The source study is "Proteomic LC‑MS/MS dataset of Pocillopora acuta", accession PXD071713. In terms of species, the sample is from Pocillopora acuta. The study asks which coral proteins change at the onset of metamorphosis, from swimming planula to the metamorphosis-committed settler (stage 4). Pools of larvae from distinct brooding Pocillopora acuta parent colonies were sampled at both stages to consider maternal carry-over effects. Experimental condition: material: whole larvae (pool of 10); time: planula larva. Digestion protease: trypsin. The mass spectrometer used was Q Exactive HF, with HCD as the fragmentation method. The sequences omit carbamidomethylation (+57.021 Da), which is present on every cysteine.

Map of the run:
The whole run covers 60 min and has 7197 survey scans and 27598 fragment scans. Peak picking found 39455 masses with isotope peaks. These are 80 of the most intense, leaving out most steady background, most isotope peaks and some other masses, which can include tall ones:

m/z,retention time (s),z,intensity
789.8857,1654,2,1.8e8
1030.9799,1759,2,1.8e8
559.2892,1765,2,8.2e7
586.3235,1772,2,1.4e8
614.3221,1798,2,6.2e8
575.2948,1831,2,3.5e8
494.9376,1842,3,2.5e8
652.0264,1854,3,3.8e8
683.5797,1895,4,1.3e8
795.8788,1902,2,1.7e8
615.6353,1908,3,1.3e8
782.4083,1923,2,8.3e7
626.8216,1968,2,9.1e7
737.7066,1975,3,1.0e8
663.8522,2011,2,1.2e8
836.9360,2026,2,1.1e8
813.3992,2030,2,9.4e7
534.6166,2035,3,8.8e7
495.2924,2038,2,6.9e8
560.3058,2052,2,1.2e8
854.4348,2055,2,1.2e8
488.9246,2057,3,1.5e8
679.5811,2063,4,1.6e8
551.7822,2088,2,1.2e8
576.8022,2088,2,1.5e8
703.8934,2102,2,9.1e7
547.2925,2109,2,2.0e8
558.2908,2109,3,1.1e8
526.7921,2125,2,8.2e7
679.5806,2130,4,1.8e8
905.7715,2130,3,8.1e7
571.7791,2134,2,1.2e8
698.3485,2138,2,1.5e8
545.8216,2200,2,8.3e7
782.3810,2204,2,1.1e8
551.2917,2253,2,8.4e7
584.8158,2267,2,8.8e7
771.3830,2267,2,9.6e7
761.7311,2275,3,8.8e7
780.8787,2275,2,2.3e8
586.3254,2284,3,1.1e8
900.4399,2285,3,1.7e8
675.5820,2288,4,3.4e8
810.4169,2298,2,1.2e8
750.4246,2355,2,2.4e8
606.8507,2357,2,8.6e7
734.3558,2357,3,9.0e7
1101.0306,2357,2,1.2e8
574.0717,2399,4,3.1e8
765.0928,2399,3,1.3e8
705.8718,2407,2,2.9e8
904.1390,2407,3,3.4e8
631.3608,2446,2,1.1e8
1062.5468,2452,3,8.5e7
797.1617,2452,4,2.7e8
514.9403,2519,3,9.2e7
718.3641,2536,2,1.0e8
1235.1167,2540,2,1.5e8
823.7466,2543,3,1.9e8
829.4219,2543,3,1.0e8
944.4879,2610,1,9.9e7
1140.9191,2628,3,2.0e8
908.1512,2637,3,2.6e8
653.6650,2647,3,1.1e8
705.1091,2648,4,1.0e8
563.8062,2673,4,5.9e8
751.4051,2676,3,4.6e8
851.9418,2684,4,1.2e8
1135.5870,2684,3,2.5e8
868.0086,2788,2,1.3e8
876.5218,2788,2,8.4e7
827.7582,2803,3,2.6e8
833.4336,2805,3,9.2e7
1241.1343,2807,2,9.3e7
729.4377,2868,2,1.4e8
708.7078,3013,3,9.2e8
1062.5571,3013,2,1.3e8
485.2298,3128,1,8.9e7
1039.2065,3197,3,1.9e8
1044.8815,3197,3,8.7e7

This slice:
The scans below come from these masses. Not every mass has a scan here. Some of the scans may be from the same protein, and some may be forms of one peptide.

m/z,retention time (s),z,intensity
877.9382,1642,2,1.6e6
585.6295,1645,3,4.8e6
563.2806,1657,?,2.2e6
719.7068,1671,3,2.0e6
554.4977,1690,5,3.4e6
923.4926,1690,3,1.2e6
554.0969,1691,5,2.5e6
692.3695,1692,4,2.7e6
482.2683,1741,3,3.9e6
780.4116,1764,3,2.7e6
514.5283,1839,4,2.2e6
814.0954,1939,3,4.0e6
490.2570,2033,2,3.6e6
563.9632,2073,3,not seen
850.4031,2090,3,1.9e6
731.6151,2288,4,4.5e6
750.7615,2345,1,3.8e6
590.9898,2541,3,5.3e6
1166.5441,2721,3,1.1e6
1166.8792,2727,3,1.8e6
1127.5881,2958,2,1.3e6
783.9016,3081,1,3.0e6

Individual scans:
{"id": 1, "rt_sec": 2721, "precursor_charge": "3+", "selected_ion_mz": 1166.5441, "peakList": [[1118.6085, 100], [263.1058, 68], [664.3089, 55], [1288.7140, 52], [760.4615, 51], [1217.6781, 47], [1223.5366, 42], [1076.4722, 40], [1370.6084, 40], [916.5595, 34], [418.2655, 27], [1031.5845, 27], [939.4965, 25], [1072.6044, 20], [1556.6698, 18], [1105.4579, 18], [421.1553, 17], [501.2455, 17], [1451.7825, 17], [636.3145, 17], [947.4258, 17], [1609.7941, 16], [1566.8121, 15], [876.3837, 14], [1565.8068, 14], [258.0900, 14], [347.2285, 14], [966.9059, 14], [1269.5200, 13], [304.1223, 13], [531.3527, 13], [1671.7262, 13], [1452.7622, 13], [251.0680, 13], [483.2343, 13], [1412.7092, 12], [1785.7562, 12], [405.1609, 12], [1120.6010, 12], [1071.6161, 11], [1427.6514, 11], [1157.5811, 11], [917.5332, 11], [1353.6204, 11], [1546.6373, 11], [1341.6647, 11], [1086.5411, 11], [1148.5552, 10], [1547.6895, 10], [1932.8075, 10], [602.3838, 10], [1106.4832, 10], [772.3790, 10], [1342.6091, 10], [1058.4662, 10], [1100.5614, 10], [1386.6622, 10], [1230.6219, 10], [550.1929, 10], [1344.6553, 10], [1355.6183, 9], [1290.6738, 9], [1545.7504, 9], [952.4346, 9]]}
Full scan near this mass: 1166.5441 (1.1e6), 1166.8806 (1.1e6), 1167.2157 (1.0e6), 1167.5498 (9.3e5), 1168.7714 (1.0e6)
Identified fragments:
347.2285,y3+
418.2655,y4+
483.2343,b4-H2O+
501.2455,b4+
531.3527,y5+
602.3838,y6+
636.3145,a5+
664.3089,b5+
760.4615,y8+
876.3837,b7+
916.5595,y10+
947.4258,b8+
966.9059,b16++
1031.5845,y11+
1058.4662,b9-H2O+
1076.4722,b9+
1105.4579,b18++
1118.6085,y12+
1217.6781,y13+
1223.5366,b10+
1288.7140,y14+
1342.6091,a11+
1370.6084,b11+
1427.6514,b12+
1451.7825,y15+
1556.6698,b13+
1565.8068,y16+
1566.8121,y16+ isotope
1671.7262,b14+
1785.7562,b15+
1932.8075,b16+
First choice: HVTYYPDAEFFGEDNFNYAVSDGVGTAIATVK, 0.99

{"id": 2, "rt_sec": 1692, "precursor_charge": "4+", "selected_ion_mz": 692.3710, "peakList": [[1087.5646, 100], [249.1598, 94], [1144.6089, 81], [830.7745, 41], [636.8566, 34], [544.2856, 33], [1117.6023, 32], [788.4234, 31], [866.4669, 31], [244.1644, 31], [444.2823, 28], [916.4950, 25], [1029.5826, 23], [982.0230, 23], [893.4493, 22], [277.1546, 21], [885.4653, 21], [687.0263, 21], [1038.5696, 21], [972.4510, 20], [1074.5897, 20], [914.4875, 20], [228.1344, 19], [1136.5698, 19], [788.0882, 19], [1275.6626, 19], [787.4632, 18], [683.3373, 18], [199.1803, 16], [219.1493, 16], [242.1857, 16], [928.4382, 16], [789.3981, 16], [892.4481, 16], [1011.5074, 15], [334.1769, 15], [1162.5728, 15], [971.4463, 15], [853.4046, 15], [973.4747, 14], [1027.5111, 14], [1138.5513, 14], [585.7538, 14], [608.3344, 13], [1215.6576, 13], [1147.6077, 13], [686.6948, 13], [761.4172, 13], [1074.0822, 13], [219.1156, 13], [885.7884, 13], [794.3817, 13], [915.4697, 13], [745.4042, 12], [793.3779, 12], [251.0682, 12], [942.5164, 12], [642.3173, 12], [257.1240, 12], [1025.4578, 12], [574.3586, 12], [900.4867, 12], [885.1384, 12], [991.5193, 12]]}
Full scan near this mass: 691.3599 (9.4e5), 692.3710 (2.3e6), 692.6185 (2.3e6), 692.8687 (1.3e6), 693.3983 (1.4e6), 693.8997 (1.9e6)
Identified fragments:
242.1857,internal IK
244.1644,y2+
249.1598,a2+
257.1240,internal GAGA
277.1546,b2+
334.1769,b3+
544.2856,y10++
574.3586,y5+
608.3344,y11++
745.4042,y20+++
788.0882,y22+++
788.4234,y22+++ isotope
830.7745,y24+++
885.1384,y25+++
885.4653,y8-H2O+
900.4867,y16++
973.4747,y9-NH3+
982.0230,y17++
1038.5696,y18++
1074.0822,y19++
1074.5897,y19++ isotope
1087.5646,y10+
1117.6023,y20++
1144.6089,y21-NH3++
1215.6576,y11+
First choice: IYGAGASALYDKVEIKPSDVDKTTPK, 0.99

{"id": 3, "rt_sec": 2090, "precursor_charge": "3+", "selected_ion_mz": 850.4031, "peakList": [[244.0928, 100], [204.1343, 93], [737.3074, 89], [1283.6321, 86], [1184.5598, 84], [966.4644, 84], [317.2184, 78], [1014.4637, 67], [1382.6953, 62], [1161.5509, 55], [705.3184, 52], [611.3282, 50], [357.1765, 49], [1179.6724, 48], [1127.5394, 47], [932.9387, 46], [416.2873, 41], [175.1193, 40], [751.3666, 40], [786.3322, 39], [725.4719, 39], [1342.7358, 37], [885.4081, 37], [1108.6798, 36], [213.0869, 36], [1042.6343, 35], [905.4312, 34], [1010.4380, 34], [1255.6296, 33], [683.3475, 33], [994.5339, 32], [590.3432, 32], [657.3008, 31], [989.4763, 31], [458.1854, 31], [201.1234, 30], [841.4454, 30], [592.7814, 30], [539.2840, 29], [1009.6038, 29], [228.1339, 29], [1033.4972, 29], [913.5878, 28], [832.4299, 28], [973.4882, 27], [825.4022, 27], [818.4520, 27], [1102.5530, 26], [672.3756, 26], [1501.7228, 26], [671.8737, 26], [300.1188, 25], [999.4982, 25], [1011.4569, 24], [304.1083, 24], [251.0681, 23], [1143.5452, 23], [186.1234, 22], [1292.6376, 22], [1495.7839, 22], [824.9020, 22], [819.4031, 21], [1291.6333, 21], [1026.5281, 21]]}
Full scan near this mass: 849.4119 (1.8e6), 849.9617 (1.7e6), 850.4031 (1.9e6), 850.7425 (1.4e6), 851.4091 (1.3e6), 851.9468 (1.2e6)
Identified fragments:
175.1193,y1+
228.1339,b2+
458.1854,b4+
611.3282,y5+
751.3666,y13++
824.9020,y14++
825.4022,y14++ isotope
932.9387,y16++
989.4763,y17++
1127.5394,b10-NH3+
1143.5452,y10-H2O+
1161.5509,y10+
1501.7228,y13+
First choice: INDDLISEFPDKFGSCVPHTTR picked at isotope +1, 0.85 / IN(deam)DDLISEFPDKFGSCVPHTTR, 0.05
A deamidated peptide is hard to tell from a heavier isotope of the unmodified one.

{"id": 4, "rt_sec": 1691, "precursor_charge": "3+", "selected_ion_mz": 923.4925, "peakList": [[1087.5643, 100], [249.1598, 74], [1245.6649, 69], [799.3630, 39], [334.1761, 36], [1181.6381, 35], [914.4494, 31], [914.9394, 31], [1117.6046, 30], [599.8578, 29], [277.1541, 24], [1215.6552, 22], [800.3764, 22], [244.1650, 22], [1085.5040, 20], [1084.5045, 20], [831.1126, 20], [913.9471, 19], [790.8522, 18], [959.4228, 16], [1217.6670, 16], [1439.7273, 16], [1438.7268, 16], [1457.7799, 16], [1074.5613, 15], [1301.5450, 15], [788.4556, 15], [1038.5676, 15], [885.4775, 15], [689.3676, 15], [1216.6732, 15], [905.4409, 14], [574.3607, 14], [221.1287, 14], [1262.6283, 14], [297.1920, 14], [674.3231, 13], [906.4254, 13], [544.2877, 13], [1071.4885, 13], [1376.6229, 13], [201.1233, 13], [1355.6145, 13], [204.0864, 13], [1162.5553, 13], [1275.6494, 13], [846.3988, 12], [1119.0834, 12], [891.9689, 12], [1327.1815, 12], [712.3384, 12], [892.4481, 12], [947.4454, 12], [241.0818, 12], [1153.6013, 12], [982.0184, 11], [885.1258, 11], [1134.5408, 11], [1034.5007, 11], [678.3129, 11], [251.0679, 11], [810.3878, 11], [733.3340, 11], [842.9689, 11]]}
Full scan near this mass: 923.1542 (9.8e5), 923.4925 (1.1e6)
Identified fragments:
244.1650,y2+
249.1598,a2+
277.1541,b2+
334.1761,b3+
544.2877,y10++
574.3607,y5+
788.4556,y7+
842.9689,y15++
885.1258,y25+++
885.4775,y8-H2O+
891.9689,y16-NH3++
982.0184,y17++
1038.5676,y18++
1087.5643,y10+
1117.6046,y20++
1181.6381,y22++
1215.6552,y11+
1245.6649,y24++
1327.1815,y25++
1438.7268,b14+
1439.7273,b14+ isotope
1457.7799,y13+
First choice: IYGAGASALYDKVEIKPSDVDKTTPK picked at isotope +2, 0.99

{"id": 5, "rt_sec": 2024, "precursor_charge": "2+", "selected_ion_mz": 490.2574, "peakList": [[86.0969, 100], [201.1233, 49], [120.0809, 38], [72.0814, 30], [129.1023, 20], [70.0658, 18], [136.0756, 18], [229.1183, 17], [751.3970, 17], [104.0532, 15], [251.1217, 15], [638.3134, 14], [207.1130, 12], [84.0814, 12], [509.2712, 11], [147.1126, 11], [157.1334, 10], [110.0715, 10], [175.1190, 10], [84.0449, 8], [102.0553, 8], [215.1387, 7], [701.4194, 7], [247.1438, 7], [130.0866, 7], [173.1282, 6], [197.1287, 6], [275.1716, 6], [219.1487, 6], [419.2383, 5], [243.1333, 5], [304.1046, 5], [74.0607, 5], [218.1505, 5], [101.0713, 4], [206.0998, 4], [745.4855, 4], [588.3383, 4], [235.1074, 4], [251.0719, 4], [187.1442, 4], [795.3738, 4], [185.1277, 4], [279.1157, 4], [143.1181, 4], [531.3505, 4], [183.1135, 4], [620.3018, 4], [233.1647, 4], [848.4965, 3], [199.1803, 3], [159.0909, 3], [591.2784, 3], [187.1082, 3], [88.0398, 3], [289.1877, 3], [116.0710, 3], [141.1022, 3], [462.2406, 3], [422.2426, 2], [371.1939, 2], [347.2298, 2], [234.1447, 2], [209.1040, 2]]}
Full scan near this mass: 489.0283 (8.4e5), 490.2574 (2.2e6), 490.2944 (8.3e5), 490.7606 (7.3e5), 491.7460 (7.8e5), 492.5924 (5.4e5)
Identified fragments:
72.0814,Imm-V
84.0449,Imm-E-H2O
84.0814,Imm-K-NH3
86.0969,Imm-L/I
101.0713,Imm-Q
102.0553,a1+
129.1023,y1-H2O+
130.0866,y1-NH3+
136.0756,Imm-Y
147.1126,y1+
201.1233,a2+
207.1130,internal YA-CO
215.1387,internal LE-CO
218.1505,y2+
229.1183,b2+
235.1074,internal YA
243.1333,internal LE
371.1939,internal LEQ
509.2712,y4+
620.3018,y5-H2O+
638.3134,y5+
751.3970,y6+
First choice: EVLEQYAK, 0.80

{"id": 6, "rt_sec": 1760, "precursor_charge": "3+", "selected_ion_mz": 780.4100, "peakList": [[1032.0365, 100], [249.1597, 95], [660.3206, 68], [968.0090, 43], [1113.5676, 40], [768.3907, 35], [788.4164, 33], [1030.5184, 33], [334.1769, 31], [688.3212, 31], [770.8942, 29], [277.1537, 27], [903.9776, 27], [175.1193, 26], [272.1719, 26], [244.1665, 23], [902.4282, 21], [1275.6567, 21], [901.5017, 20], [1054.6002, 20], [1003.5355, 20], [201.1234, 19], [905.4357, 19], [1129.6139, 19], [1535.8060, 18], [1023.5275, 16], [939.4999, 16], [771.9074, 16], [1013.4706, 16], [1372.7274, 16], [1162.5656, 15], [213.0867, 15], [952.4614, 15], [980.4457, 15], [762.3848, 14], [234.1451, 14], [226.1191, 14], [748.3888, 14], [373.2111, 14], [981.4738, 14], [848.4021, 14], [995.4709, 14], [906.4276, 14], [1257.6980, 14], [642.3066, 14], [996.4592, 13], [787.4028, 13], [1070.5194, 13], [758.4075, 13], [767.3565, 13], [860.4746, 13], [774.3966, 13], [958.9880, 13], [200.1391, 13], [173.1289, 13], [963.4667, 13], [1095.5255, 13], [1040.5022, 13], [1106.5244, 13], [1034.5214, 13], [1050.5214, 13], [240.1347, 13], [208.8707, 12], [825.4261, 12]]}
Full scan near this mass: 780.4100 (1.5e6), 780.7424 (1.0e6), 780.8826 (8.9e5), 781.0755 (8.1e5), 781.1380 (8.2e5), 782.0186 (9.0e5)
Against scan 2, this peptide measures about 427.25 Da lighter. The peaks in common include scan 2's b2+ and b3+. Moved by the same mass, divided by the ion's charge: that scan's y10+ to 660.3206 (y6+ here), y11+ to 788.4164 (y7+ here), y19++ to 860.4746 (y15++ here), y20++ to 903.9776 (y16++ here).
Identified fragments:
249.1597,a2+
277.1537,b2+
334.1769,b3+
642.3066,y6-H2O+
660.3206,y6+
774.3966,p-H2O+++
788.4164,y7+
860.4746,y15++
901.5017,y8+
903.9776,y16++
939.4999,y17++
968.0090,y18++
1003.5355,y19++
1023.5275,y20-NH3++
1032.0365,y20++
1113.5676,y21++
1129.6139,y10+
1257.6980,y11+
1372.7274,y12+
1535.8060,y13+
First choice: IYGAGASALYDKVEIKPSDVDK, 0.99

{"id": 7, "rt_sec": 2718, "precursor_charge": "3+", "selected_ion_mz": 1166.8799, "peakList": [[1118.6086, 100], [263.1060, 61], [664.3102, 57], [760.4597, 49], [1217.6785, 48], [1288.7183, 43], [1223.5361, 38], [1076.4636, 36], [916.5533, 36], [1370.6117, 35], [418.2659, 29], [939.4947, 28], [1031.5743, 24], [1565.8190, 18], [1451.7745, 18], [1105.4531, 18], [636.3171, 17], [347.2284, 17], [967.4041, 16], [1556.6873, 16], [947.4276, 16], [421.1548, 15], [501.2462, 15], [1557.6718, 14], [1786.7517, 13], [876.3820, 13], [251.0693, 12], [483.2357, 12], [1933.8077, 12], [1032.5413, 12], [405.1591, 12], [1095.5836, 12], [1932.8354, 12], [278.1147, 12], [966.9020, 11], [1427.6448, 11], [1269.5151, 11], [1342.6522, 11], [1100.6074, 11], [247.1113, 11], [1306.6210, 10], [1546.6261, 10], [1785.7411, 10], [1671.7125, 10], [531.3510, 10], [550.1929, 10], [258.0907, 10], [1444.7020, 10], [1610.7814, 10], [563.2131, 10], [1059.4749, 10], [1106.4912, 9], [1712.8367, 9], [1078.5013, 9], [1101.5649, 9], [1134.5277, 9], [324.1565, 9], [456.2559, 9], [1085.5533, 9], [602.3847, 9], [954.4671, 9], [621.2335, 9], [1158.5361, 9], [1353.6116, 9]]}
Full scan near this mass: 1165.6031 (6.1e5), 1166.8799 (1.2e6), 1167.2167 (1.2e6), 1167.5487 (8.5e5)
Identified fragments:
278.1147,internal NY
347.2284,y3+
418.2659,y4+
483.2357,b4-H2O+
501.2462,b4+
531.3510,y5+
602.3847,y6+
636.3171,a5+
664.3102,b5+
760.4597,y8+
876.3820,b7+
916.5533,y10+
947.4276,b8+
966.9020,b16++
967.4041,b16++ isotope
1031.5743,y11+
1076.4636,b9+
1100.6074,y12-H2O+
1101.5649,y12-NH3+
1105.4531,b18++
1118.6086,y12+
1217.6785,y13+
1223.5361,b10+
1288.7183,y14+
1370.6117,b11+
1427.6448,b12+
1451.7745,y15+
1556.6873,b13+
1565.8190,y16+
1671.7125,b14+
1785.7411,b15+
1786.7517,b15+ isotope
1932.8354,b16+
First choice: HVTYYPDAEFFGEDNFNYAVSDGVGTAIATVK picked at isotope +1, 0.98

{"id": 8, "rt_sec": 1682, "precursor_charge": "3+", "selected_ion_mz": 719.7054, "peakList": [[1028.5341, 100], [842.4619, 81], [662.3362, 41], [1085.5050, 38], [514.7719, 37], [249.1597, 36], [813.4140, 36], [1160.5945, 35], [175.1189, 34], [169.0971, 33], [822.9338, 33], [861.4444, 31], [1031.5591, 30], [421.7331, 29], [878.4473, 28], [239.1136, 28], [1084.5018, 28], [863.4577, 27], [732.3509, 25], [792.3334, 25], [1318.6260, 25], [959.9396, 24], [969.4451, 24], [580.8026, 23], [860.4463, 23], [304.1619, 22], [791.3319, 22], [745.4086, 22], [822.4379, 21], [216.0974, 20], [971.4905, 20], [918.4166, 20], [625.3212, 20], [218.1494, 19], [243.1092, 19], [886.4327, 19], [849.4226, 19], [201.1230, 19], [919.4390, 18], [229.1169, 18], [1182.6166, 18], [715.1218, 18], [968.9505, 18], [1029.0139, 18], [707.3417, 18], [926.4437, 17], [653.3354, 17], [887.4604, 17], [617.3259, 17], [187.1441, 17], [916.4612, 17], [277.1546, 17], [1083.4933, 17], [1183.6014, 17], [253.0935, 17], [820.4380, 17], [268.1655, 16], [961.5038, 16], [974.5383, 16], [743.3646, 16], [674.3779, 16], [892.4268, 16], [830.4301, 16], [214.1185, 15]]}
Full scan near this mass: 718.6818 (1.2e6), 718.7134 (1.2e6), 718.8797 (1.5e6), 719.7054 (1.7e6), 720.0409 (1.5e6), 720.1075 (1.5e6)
Identified fragments:
214.1185,b2+
863.4577,y16++
971.4905,y18++
974.5383,y9+
First choice: VNDTSLEDVAHEDAVATLKK picked at isotope +2, 0.25

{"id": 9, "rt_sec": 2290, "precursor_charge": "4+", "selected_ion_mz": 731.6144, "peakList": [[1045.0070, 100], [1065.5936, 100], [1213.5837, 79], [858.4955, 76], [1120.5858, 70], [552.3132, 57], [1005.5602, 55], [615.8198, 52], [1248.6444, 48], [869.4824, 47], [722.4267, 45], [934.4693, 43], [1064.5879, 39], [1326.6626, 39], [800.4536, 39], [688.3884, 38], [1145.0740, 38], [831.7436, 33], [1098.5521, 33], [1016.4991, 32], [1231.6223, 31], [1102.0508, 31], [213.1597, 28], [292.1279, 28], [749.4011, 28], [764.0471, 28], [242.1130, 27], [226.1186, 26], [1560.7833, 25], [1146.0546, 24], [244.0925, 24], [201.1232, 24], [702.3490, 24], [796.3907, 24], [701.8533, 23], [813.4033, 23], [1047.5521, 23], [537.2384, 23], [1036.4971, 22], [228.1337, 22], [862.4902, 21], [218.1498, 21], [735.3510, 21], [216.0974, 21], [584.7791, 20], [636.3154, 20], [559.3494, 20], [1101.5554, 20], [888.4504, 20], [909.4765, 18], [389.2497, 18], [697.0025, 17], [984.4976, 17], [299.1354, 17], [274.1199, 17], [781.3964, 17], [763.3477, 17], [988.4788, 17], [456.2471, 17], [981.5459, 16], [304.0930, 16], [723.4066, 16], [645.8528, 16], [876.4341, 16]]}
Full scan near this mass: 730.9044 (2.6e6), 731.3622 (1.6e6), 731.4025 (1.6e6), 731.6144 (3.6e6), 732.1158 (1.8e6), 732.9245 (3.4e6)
Identified fragments:
228.1337,internal GLG
242.1130,b3-H2O+
274.1199,internal GFS-H2O
292.1279,internal GFS
299.1354,b4-H2O+
389.2497,y3+
552.3132,y4+
615.8198,b14-H2O++
697.0025,y19+++
722.4267,y6+
831.7436,y23+++
869.4824,y7+
888.4504,y25+++
984.4976,y8+
1016.4991,y18++
1036.4971,y19-NH3++
1045.0070,y19++
1098.5521,y9+
1101.5554,y20++
1102.0508,y20++ isotope
1145.0740,y21++
1213.5837,y10+
1248.6444,b14+
1326.6626,y11+
1560.7833,y13+
First choice: GTTGLGFSIGGGKDNPHIDNDFGIYITR picked at isotope +1, 0.99

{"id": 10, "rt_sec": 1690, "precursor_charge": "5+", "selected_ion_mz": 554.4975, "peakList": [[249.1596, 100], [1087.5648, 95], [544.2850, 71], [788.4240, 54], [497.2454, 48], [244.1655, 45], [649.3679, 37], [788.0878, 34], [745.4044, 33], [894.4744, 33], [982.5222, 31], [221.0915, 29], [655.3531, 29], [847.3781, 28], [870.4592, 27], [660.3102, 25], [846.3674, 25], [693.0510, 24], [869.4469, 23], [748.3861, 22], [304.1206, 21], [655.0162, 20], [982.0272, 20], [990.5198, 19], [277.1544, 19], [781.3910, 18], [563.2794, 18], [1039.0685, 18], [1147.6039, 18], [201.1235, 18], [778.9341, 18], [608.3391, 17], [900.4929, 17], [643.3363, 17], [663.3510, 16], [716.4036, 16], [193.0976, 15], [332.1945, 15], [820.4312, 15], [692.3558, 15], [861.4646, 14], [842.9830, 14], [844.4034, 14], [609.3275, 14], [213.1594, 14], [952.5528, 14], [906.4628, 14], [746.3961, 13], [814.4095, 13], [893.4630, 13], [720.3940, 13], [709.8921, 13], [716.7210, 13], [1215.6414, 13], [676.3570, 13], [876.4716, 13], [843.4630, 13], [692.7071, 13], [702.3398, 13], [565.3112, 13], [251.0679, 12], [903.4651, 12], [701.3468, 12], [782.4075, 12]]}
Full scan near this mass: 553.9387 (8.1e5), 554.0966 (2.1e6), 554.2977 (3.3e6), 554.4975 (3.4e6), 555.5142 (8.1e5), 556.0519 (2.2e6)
Identified fragments:
193.0976,internal YG-CO
221.0915,internal YG
244.1655,y2+
249.1596,a2+
277.1544,b2+
544.2850,y10++
608.3391,y11++
655.0162,y17+++
655.3531,b13++
692.7071,y18+++
716.4036,y19+++
720.3940,y13-H2O++
745.4044,y20+++
778.9341,y14++
788.0878,y22+++
788.4240,y22+++ isotope
842.9830,y15++
900.4929,y16++
903.4651,y8+
982.0272,y17++
982.5222,y17++ isotope
990.5198,y9+
1087.5648,y10+
1215.6414,y11+
First choice: IYGAGASALYDKVEIKPSDVDKTTPK picked at isotope +2, 0.99

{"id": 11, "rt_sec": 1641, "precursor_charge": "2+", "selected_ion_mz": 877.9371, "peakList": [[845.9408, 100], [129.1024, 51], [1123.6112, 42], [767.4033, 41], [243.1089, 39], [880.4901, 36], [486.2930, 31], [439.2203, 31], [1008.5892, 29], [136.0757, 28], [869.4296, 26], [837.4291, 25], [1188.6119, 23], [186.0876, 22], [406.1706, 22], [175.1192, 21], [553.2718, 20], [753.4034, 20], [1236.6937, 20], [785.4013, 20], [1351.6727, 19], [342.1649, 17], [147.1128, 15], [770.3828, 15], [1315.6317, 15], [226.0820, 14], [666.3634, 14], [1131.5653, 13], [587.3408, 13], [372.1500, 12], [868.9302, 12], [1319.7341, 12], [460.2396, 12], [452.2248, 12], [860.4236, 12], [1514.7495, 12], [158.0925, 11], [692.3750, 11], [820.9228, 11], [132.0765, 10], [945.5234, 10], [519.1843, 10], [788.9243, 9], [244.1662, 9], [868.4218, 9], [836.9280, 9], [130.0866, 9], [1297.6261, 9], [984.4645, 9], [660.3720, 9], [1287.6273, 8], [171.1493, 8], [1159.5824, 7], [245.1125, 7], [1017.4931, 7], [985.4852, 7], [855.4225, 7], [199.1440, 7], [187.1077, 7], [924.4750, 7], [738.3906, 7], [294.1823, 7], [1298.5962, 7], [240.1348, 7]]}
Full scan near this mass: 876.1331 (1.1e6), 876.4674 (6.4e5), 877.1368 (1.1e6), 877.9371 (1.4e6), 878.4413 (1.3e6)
Identified fragments:
136.0757,Imm-Y
158.0925,a2+
175.1192,y1+
186.0876,b2+
226.0820,b3-NH3+
243.1089,b3+
372.1500,b4+
452.2248,y3+
519.1843,b5+
553.2718,y4+
660.3720,y11-CH4SO++
666.3634,y5+
692.3750,y11++
753.4034,y13-CH4SO++
767.4033,y6+
785.4013,y13++
788.9243,y14-CH4SO++
820.9228,y14++
845.9408,p-CH4SO++
868.9302,p-H2O++
869.4296,p-NH3++
880.4901,y7+
924.4750,b9-CH4SO+
1008.5892,y8+
1123.6112,y9+
1236.6937,y10+
1319.7341,y11-CH4SO+
First choice: NAGEM(ox)IDKLTLTYNR, 0.99
Likely interfering peptide: NQYYGGESASITPLEK [z=2] - y1+ 147.1128, b3+ 406.1706, y4+ 486.2930, y5+ 587.3408, y9+ 945.5234, y12+ 1188.6119, y13+ 1351.6727

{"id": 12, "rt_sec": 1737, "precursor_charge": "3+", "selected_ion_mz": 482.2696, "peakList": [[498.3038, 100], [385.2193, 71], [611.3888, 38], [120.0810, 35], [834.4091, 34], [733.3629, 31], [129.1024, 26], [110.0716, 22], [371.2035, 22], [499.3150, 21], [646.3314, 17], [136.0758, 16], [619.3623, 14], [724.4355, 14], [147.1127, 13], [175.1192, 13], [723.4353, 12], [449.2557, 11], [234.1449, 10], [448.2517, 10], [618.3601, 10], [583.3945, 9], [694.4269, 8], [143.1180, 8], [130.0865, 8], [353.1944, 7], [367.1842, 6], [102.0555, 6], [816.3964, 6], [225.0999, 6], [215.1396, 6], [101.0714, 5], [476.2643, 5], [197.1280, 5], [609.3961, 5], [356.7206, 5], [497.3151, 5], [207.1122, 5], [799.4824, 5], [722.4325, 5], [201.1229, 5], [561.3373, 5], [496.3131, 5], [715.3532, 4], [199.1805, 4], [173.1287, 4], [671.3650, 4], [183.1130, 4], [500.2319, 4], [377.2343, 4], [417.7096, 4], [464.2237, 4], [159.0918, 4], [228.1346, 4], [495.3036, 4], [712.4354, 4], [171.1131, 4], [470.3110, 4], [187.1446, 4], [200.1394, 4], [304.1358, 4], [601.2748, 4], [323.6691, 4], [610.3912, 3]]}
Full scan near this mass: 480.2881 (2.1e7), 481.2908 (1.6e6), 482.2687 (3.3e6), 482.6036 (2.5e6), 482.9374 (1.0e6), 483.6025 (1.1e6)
Identified fragments:
101.0714,Imm-Q
110.0716,Imm-H
120.0810,Imm-F
129.1024,y1-H2O+
130.0865,y1-NH3+
147.1127,y1+
187.1446,internal LT-CO
197.1280,internal LT-H2O
215.1396,internal LT
225.0999,internal HS
234.1449,y2+
323.6691,y5++
353.1944,y3-H2O+
356.7206,b6++
367.1842,y6++
371.2035,y3+
385.2193,b3+
417.7096,y7++
470.3110,a4+
476.2643,p-H2O+++
498.3038,b4+
583.3945,a5+
611.3888,b5+
646.3314,y5+
694.4269,b6-H2O+
712.4354,b6+
715.3532,y6-H2O+
733.3629,y6+
816.3964,y7-H2O+
834.4091,y7+
First choice: RLDILTSFQHSK, 0.99

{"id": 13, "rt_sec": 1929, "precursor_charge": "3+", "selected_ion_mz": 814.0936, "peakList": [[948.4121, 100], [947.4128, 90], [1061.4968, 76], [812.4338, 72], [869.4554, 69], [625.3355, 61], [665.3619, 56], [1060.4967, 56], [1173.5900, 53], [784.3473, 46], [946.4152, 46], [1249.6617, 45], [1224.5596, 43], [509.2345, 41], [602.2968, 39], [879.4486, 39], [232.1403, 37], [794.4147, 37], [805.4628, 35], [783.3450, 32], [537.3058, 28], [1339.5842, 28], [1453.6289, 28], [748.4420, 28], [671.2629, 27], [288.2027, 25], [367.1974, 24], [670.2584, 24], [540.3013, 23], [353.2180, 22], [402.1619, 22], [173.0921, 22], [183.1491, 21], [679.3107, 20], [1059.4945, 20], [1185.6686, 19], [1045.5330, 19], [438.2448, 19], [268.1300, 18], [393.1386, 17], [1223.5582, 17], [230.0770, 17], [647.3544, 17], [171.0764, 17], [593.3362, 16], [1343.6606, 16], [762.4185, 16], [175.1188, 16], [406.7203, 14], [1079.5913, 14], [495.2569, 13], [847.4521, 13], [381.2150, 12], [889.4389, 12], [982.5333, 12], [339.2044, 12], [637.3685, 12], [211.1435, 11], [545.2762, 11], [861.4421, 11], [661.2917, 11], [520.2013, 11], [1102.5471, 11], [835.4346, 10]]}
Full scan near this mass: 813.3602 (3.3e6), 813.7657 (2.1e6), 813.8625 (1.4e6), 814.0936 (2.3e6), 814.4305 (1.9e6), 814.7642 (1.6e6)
Identified fragments: none made
First choice: unidentified

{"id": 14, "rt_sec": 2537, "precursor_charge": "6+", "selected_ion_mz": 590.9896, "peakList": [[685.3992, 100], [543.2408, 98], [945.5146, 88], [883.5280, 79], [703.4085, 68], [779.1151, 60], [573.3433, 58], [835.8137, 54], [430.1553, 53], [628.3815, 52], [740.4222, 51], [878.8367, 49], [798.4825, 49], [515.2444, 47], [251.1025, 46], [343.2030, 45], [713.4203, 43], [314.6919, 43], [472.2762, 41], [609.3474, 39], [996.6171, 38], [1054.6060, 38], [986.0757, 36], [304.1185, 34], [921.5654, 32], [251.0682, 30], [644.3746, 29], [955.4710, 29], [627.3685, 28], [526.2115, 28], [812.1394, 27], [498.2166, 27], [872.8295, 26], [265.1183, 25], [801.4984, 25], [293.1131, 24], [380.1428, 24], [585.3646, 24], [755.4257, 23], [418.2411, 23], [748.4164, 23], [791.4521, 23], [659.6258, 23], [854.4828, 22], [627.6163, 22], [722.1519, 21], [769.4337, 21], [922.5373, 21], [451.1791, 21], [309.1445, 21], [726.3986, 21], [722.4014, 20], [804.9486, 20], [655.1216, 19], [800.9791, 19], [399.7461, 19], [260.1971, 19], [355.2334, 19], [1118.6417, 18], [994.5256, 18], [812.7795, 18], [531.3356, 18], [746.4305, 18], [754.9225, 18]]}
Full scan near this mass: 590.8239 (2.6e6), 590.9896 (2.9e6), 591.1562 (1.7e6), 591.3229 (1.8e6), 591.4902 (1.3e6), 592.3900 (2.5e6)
Identified fragments:
251.1025,internal SY
265.1183,internal YE-CO
293.1131,internal YE
314.6919,y5++
343.2030,y6++
380.1428,internal SYE
399.7461,y7++
418.2411,y3+
430.1553,b4+
451.1791,internal SYEA
515.2444,a5+
526.2115,b5-NH3+
543.2408,b5+
628.3815,y5+
685.3992,y6+
703.4085,y18+++
779.1151,y20+++
798.4825,y7+
800.9791,y14++
812.1394,y21+++
835.8137,y22+++
878.8367,y23+++
921.5654,y16++
986.0757,y17++
1054.6060,y18++
1118.6417,y19++
First choice: AEDNILSYEAVVQHELQHTRPVIVLGPLKDR picked at isotope +1, 0.98

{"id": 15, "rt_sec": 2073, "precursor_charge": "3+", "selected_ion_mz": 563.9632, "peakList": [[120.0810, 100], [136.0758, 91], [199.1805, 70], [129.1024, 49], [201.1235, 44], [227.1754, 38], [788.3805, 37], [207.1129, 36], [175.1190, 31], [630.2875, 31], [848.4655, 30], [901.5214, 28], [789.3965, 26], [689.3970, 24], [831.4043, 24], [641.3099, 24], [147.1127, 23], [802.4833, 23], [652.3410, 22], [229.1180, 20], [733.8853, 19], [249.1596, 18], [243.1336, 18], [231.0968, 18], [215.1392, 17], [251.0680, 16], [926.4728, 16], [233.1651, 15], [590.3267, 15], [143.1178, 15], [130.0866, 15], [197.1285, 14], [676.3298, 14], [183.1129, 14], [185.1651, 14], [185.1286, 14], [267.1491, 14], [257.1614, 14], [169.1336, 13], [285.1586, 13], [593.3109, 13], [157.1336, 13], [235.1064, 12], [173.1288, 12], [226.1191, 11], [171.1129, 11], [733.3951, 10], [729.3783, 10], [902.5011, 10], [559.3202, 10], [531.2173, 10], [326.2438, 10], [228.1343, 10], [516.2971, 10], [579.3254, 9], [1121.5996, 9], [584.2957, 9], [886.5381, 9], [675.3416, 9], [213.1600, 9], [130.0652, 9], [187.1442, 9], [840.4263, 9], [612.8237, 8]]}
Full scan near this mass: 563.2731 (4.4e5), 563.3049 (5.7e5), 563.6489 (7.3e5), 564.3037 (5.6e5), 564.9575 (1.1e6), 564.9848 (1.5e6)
Identified fragments:
120.0810,Imm-F
136.0758,Imm-Y
175.1190,y1+
201.1235,a2+
228.1343,internal LGG
229.1180,b2+
285.1586,internal LGGG
584.2957,y5+
593.3109,y12++
641.3099,y6+
676.3298,b7+
788.3805,y7+
902.5011,b9+
First choice: EVYLGGGIIFGHTGNR, 0.90

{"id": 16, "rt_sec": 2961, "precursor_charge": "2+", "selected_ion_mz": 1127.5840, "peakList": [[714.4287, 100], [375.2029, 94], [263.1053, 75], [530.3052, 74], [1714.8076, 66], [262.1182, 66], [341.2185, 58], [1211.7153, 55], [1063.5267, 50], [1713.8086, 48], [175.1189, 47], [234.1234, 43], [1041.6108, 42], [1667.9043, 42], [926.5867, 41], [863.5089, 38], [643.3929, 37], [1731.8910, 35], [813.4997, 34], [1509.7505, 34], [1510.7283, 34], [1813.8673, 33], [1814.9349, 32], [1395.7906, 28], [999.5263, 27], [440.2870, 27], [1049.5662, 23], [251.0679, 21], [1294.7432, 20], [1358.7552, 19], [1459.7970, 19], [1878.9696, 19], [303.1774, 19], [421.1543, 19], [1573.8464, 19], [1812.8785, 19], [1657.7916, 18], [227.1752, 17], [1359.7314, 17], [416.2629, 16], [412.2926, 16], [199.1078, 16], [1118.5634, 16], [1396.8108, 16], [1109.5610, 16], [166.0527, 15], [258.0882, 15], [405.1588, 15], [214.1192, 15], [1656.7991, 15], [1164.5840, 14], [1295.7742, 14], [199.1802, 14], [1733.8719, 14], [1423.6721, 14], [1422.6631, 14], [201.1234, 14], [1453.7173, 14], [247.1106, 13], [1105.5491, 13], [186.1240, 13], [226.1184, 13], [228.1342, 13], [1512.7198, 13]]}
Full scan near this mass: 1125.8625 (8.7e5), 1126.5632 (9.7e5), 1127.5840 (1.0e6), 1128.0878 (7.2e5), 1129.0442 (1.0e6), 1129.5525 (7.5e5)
Identified fragments:
175.1189,y1+
228.1342,internal IN
234.1234,a2+
262.1182,b2+
303.1774,y2+
341.2185,internal INI
375.2029,b3+
416.2629,y3+
530.3052,y4+
643.3929,y5+
714.4287,y6+
813.4997,y7+
926.5867,y8+
1041.6108,y9+
1118.5634,p-NH3++
1211.7153,y11+
1358.7552,y12+
1395.7906,y13-CH4SO+
1422.6631,b13-H2O+
1423.6721,b13-NH3+
1459.7970,y13+
1573.8464,y14+
1667.9043,y16-CH4SO+
1731.8910,y16+
1878.9696,y17+
First choice: NFLFGTNTM(ox)GLDLVAINIQR picked at isotope +1, 0.99

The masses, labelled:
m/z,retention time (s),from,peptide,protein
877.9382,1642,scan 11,NAGEM(ox)IDKLTLTYNR,ATP synthase subunit gamma (A0AAU9Y2A7)
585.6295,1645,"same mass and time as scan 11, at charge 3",NAGEM(ox)IDKLTLTYNR,ATP synthase subunit gamma (A0AAU9Y2A7)
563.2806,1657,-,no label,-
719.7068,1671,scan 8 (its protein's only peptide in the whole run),VNDTSLEDVAHEDAVATLKK picked at isotope +2 (only a guess),"Disks large homolog 1 (A0A3M6TL78), if the peptide is right (rests on one peptide)"
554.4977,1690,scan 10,IYGAGASALYDKVEIKPSDVDKTTPK picked at isotope +2,ATP synthase subunit gamma (A0AAU9Y2A7)
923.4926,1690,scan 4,IYGAGASALYDKVEIKPSDVDKTTPK picked at isotope +2,ATP synthase subunit gamma (A0AAU9Y2A7)
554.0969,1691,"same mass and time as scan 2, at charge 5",IYGAGASALYDKVEIKPSDVDKTTPK,ATP synthase subunit gamma (A0AAU9Y2A7)
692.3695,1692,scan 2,IYGAGASALYDKVEIKPSDVDKTTPK,ATP synthase subunit gamma (A0AAU9Y2A7)
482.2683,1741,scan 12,RLDILTSFQHSK,Endoplasmic reticulum resident protein 29 (A0AAU9WEA6)
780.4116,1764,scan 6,IYGAGASALYDKVEIKPSDVDK,ATP synthase subunit gamma (A0AAU9Y2A7)
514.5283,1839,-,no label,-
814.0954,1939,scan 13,no label,-
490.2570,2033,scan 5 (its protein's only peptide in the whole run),EVLEQYAK (uncertain),"FERM domain-containing protein (A0A3M6U921), if the peptide is right (rests on one peptide)"
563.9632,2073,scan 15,EVYLGGGIIFGHTGNR,ASPIC/UnbV domain-containing protein (A0A3M6TTW9)
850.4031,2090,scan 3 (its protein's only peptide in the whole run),INDDLISEFPDKFGSCVPHTTR picked at isotope +1,Disks large homolog 1 (A0A3M6TL78) (rests on one peptide)
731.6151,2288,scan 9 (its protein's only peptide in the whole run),GTTGLGFSIGGGKDNPHIDNDFGIYITR picked at isotope +1,Disks large homolog 1 (A0A3M6TL78) (rests on one peptide)
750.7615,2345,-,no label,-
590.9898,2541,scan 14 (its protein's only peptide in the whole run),AEDNILSYEAVVQHELQHTRPVIVLGPLKDR picked at isotope +1,Disks large homolog 1 (A0A3M6TL78) (rests on one peptide)
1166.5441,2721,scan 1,HVTYYPDAEFFGEDNFNYAVSDGVGTAIATVK,ASPIC/UnbV domain-containing protein (A0A3M6TTW9)
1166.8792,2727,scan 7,HVTYYPDAEFFGEDNFNYAVSDGVGTAIATVK picked at isotope +1,ASPIC/UnbV domain-containing protein (A0A3M6TTW9)
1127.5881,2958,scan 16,NFLFGTNTM(ox)GLDLVAINIQR picked at isotope +1,ASPIC/UnbV domain-containing protein (A0A3M6TTW9)
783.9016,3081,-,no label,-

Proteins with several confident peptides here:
- Scans 1, 7, 15 and 16: 3 peptides of ASPIC/UnbV domain-containing protein (pdam_00009202, A0A3M6TTW9, Pocillopora damicornis). These scans cover residues 542-557, 822-853 and 1241-1260 of its 1392 residues.
- Scans 2, 4, 6, 10 and 11: 3 peptides of ATP synthase subunit gamma (PMEA_00035681, A0AAU9Y2A7, Pocillopora meandrina). These scans cover residues 67-92 and 266-280 of its 301 residues.
- Scans 3, 9 and 14: 3 peptides of Disks large homolog 1 (pdam_00001336, A0A3M6TL78, Pocillopora damicornis). These scans cover residues 160-187 and 674-726 of its 882 residues. Scan 8 may belong here too.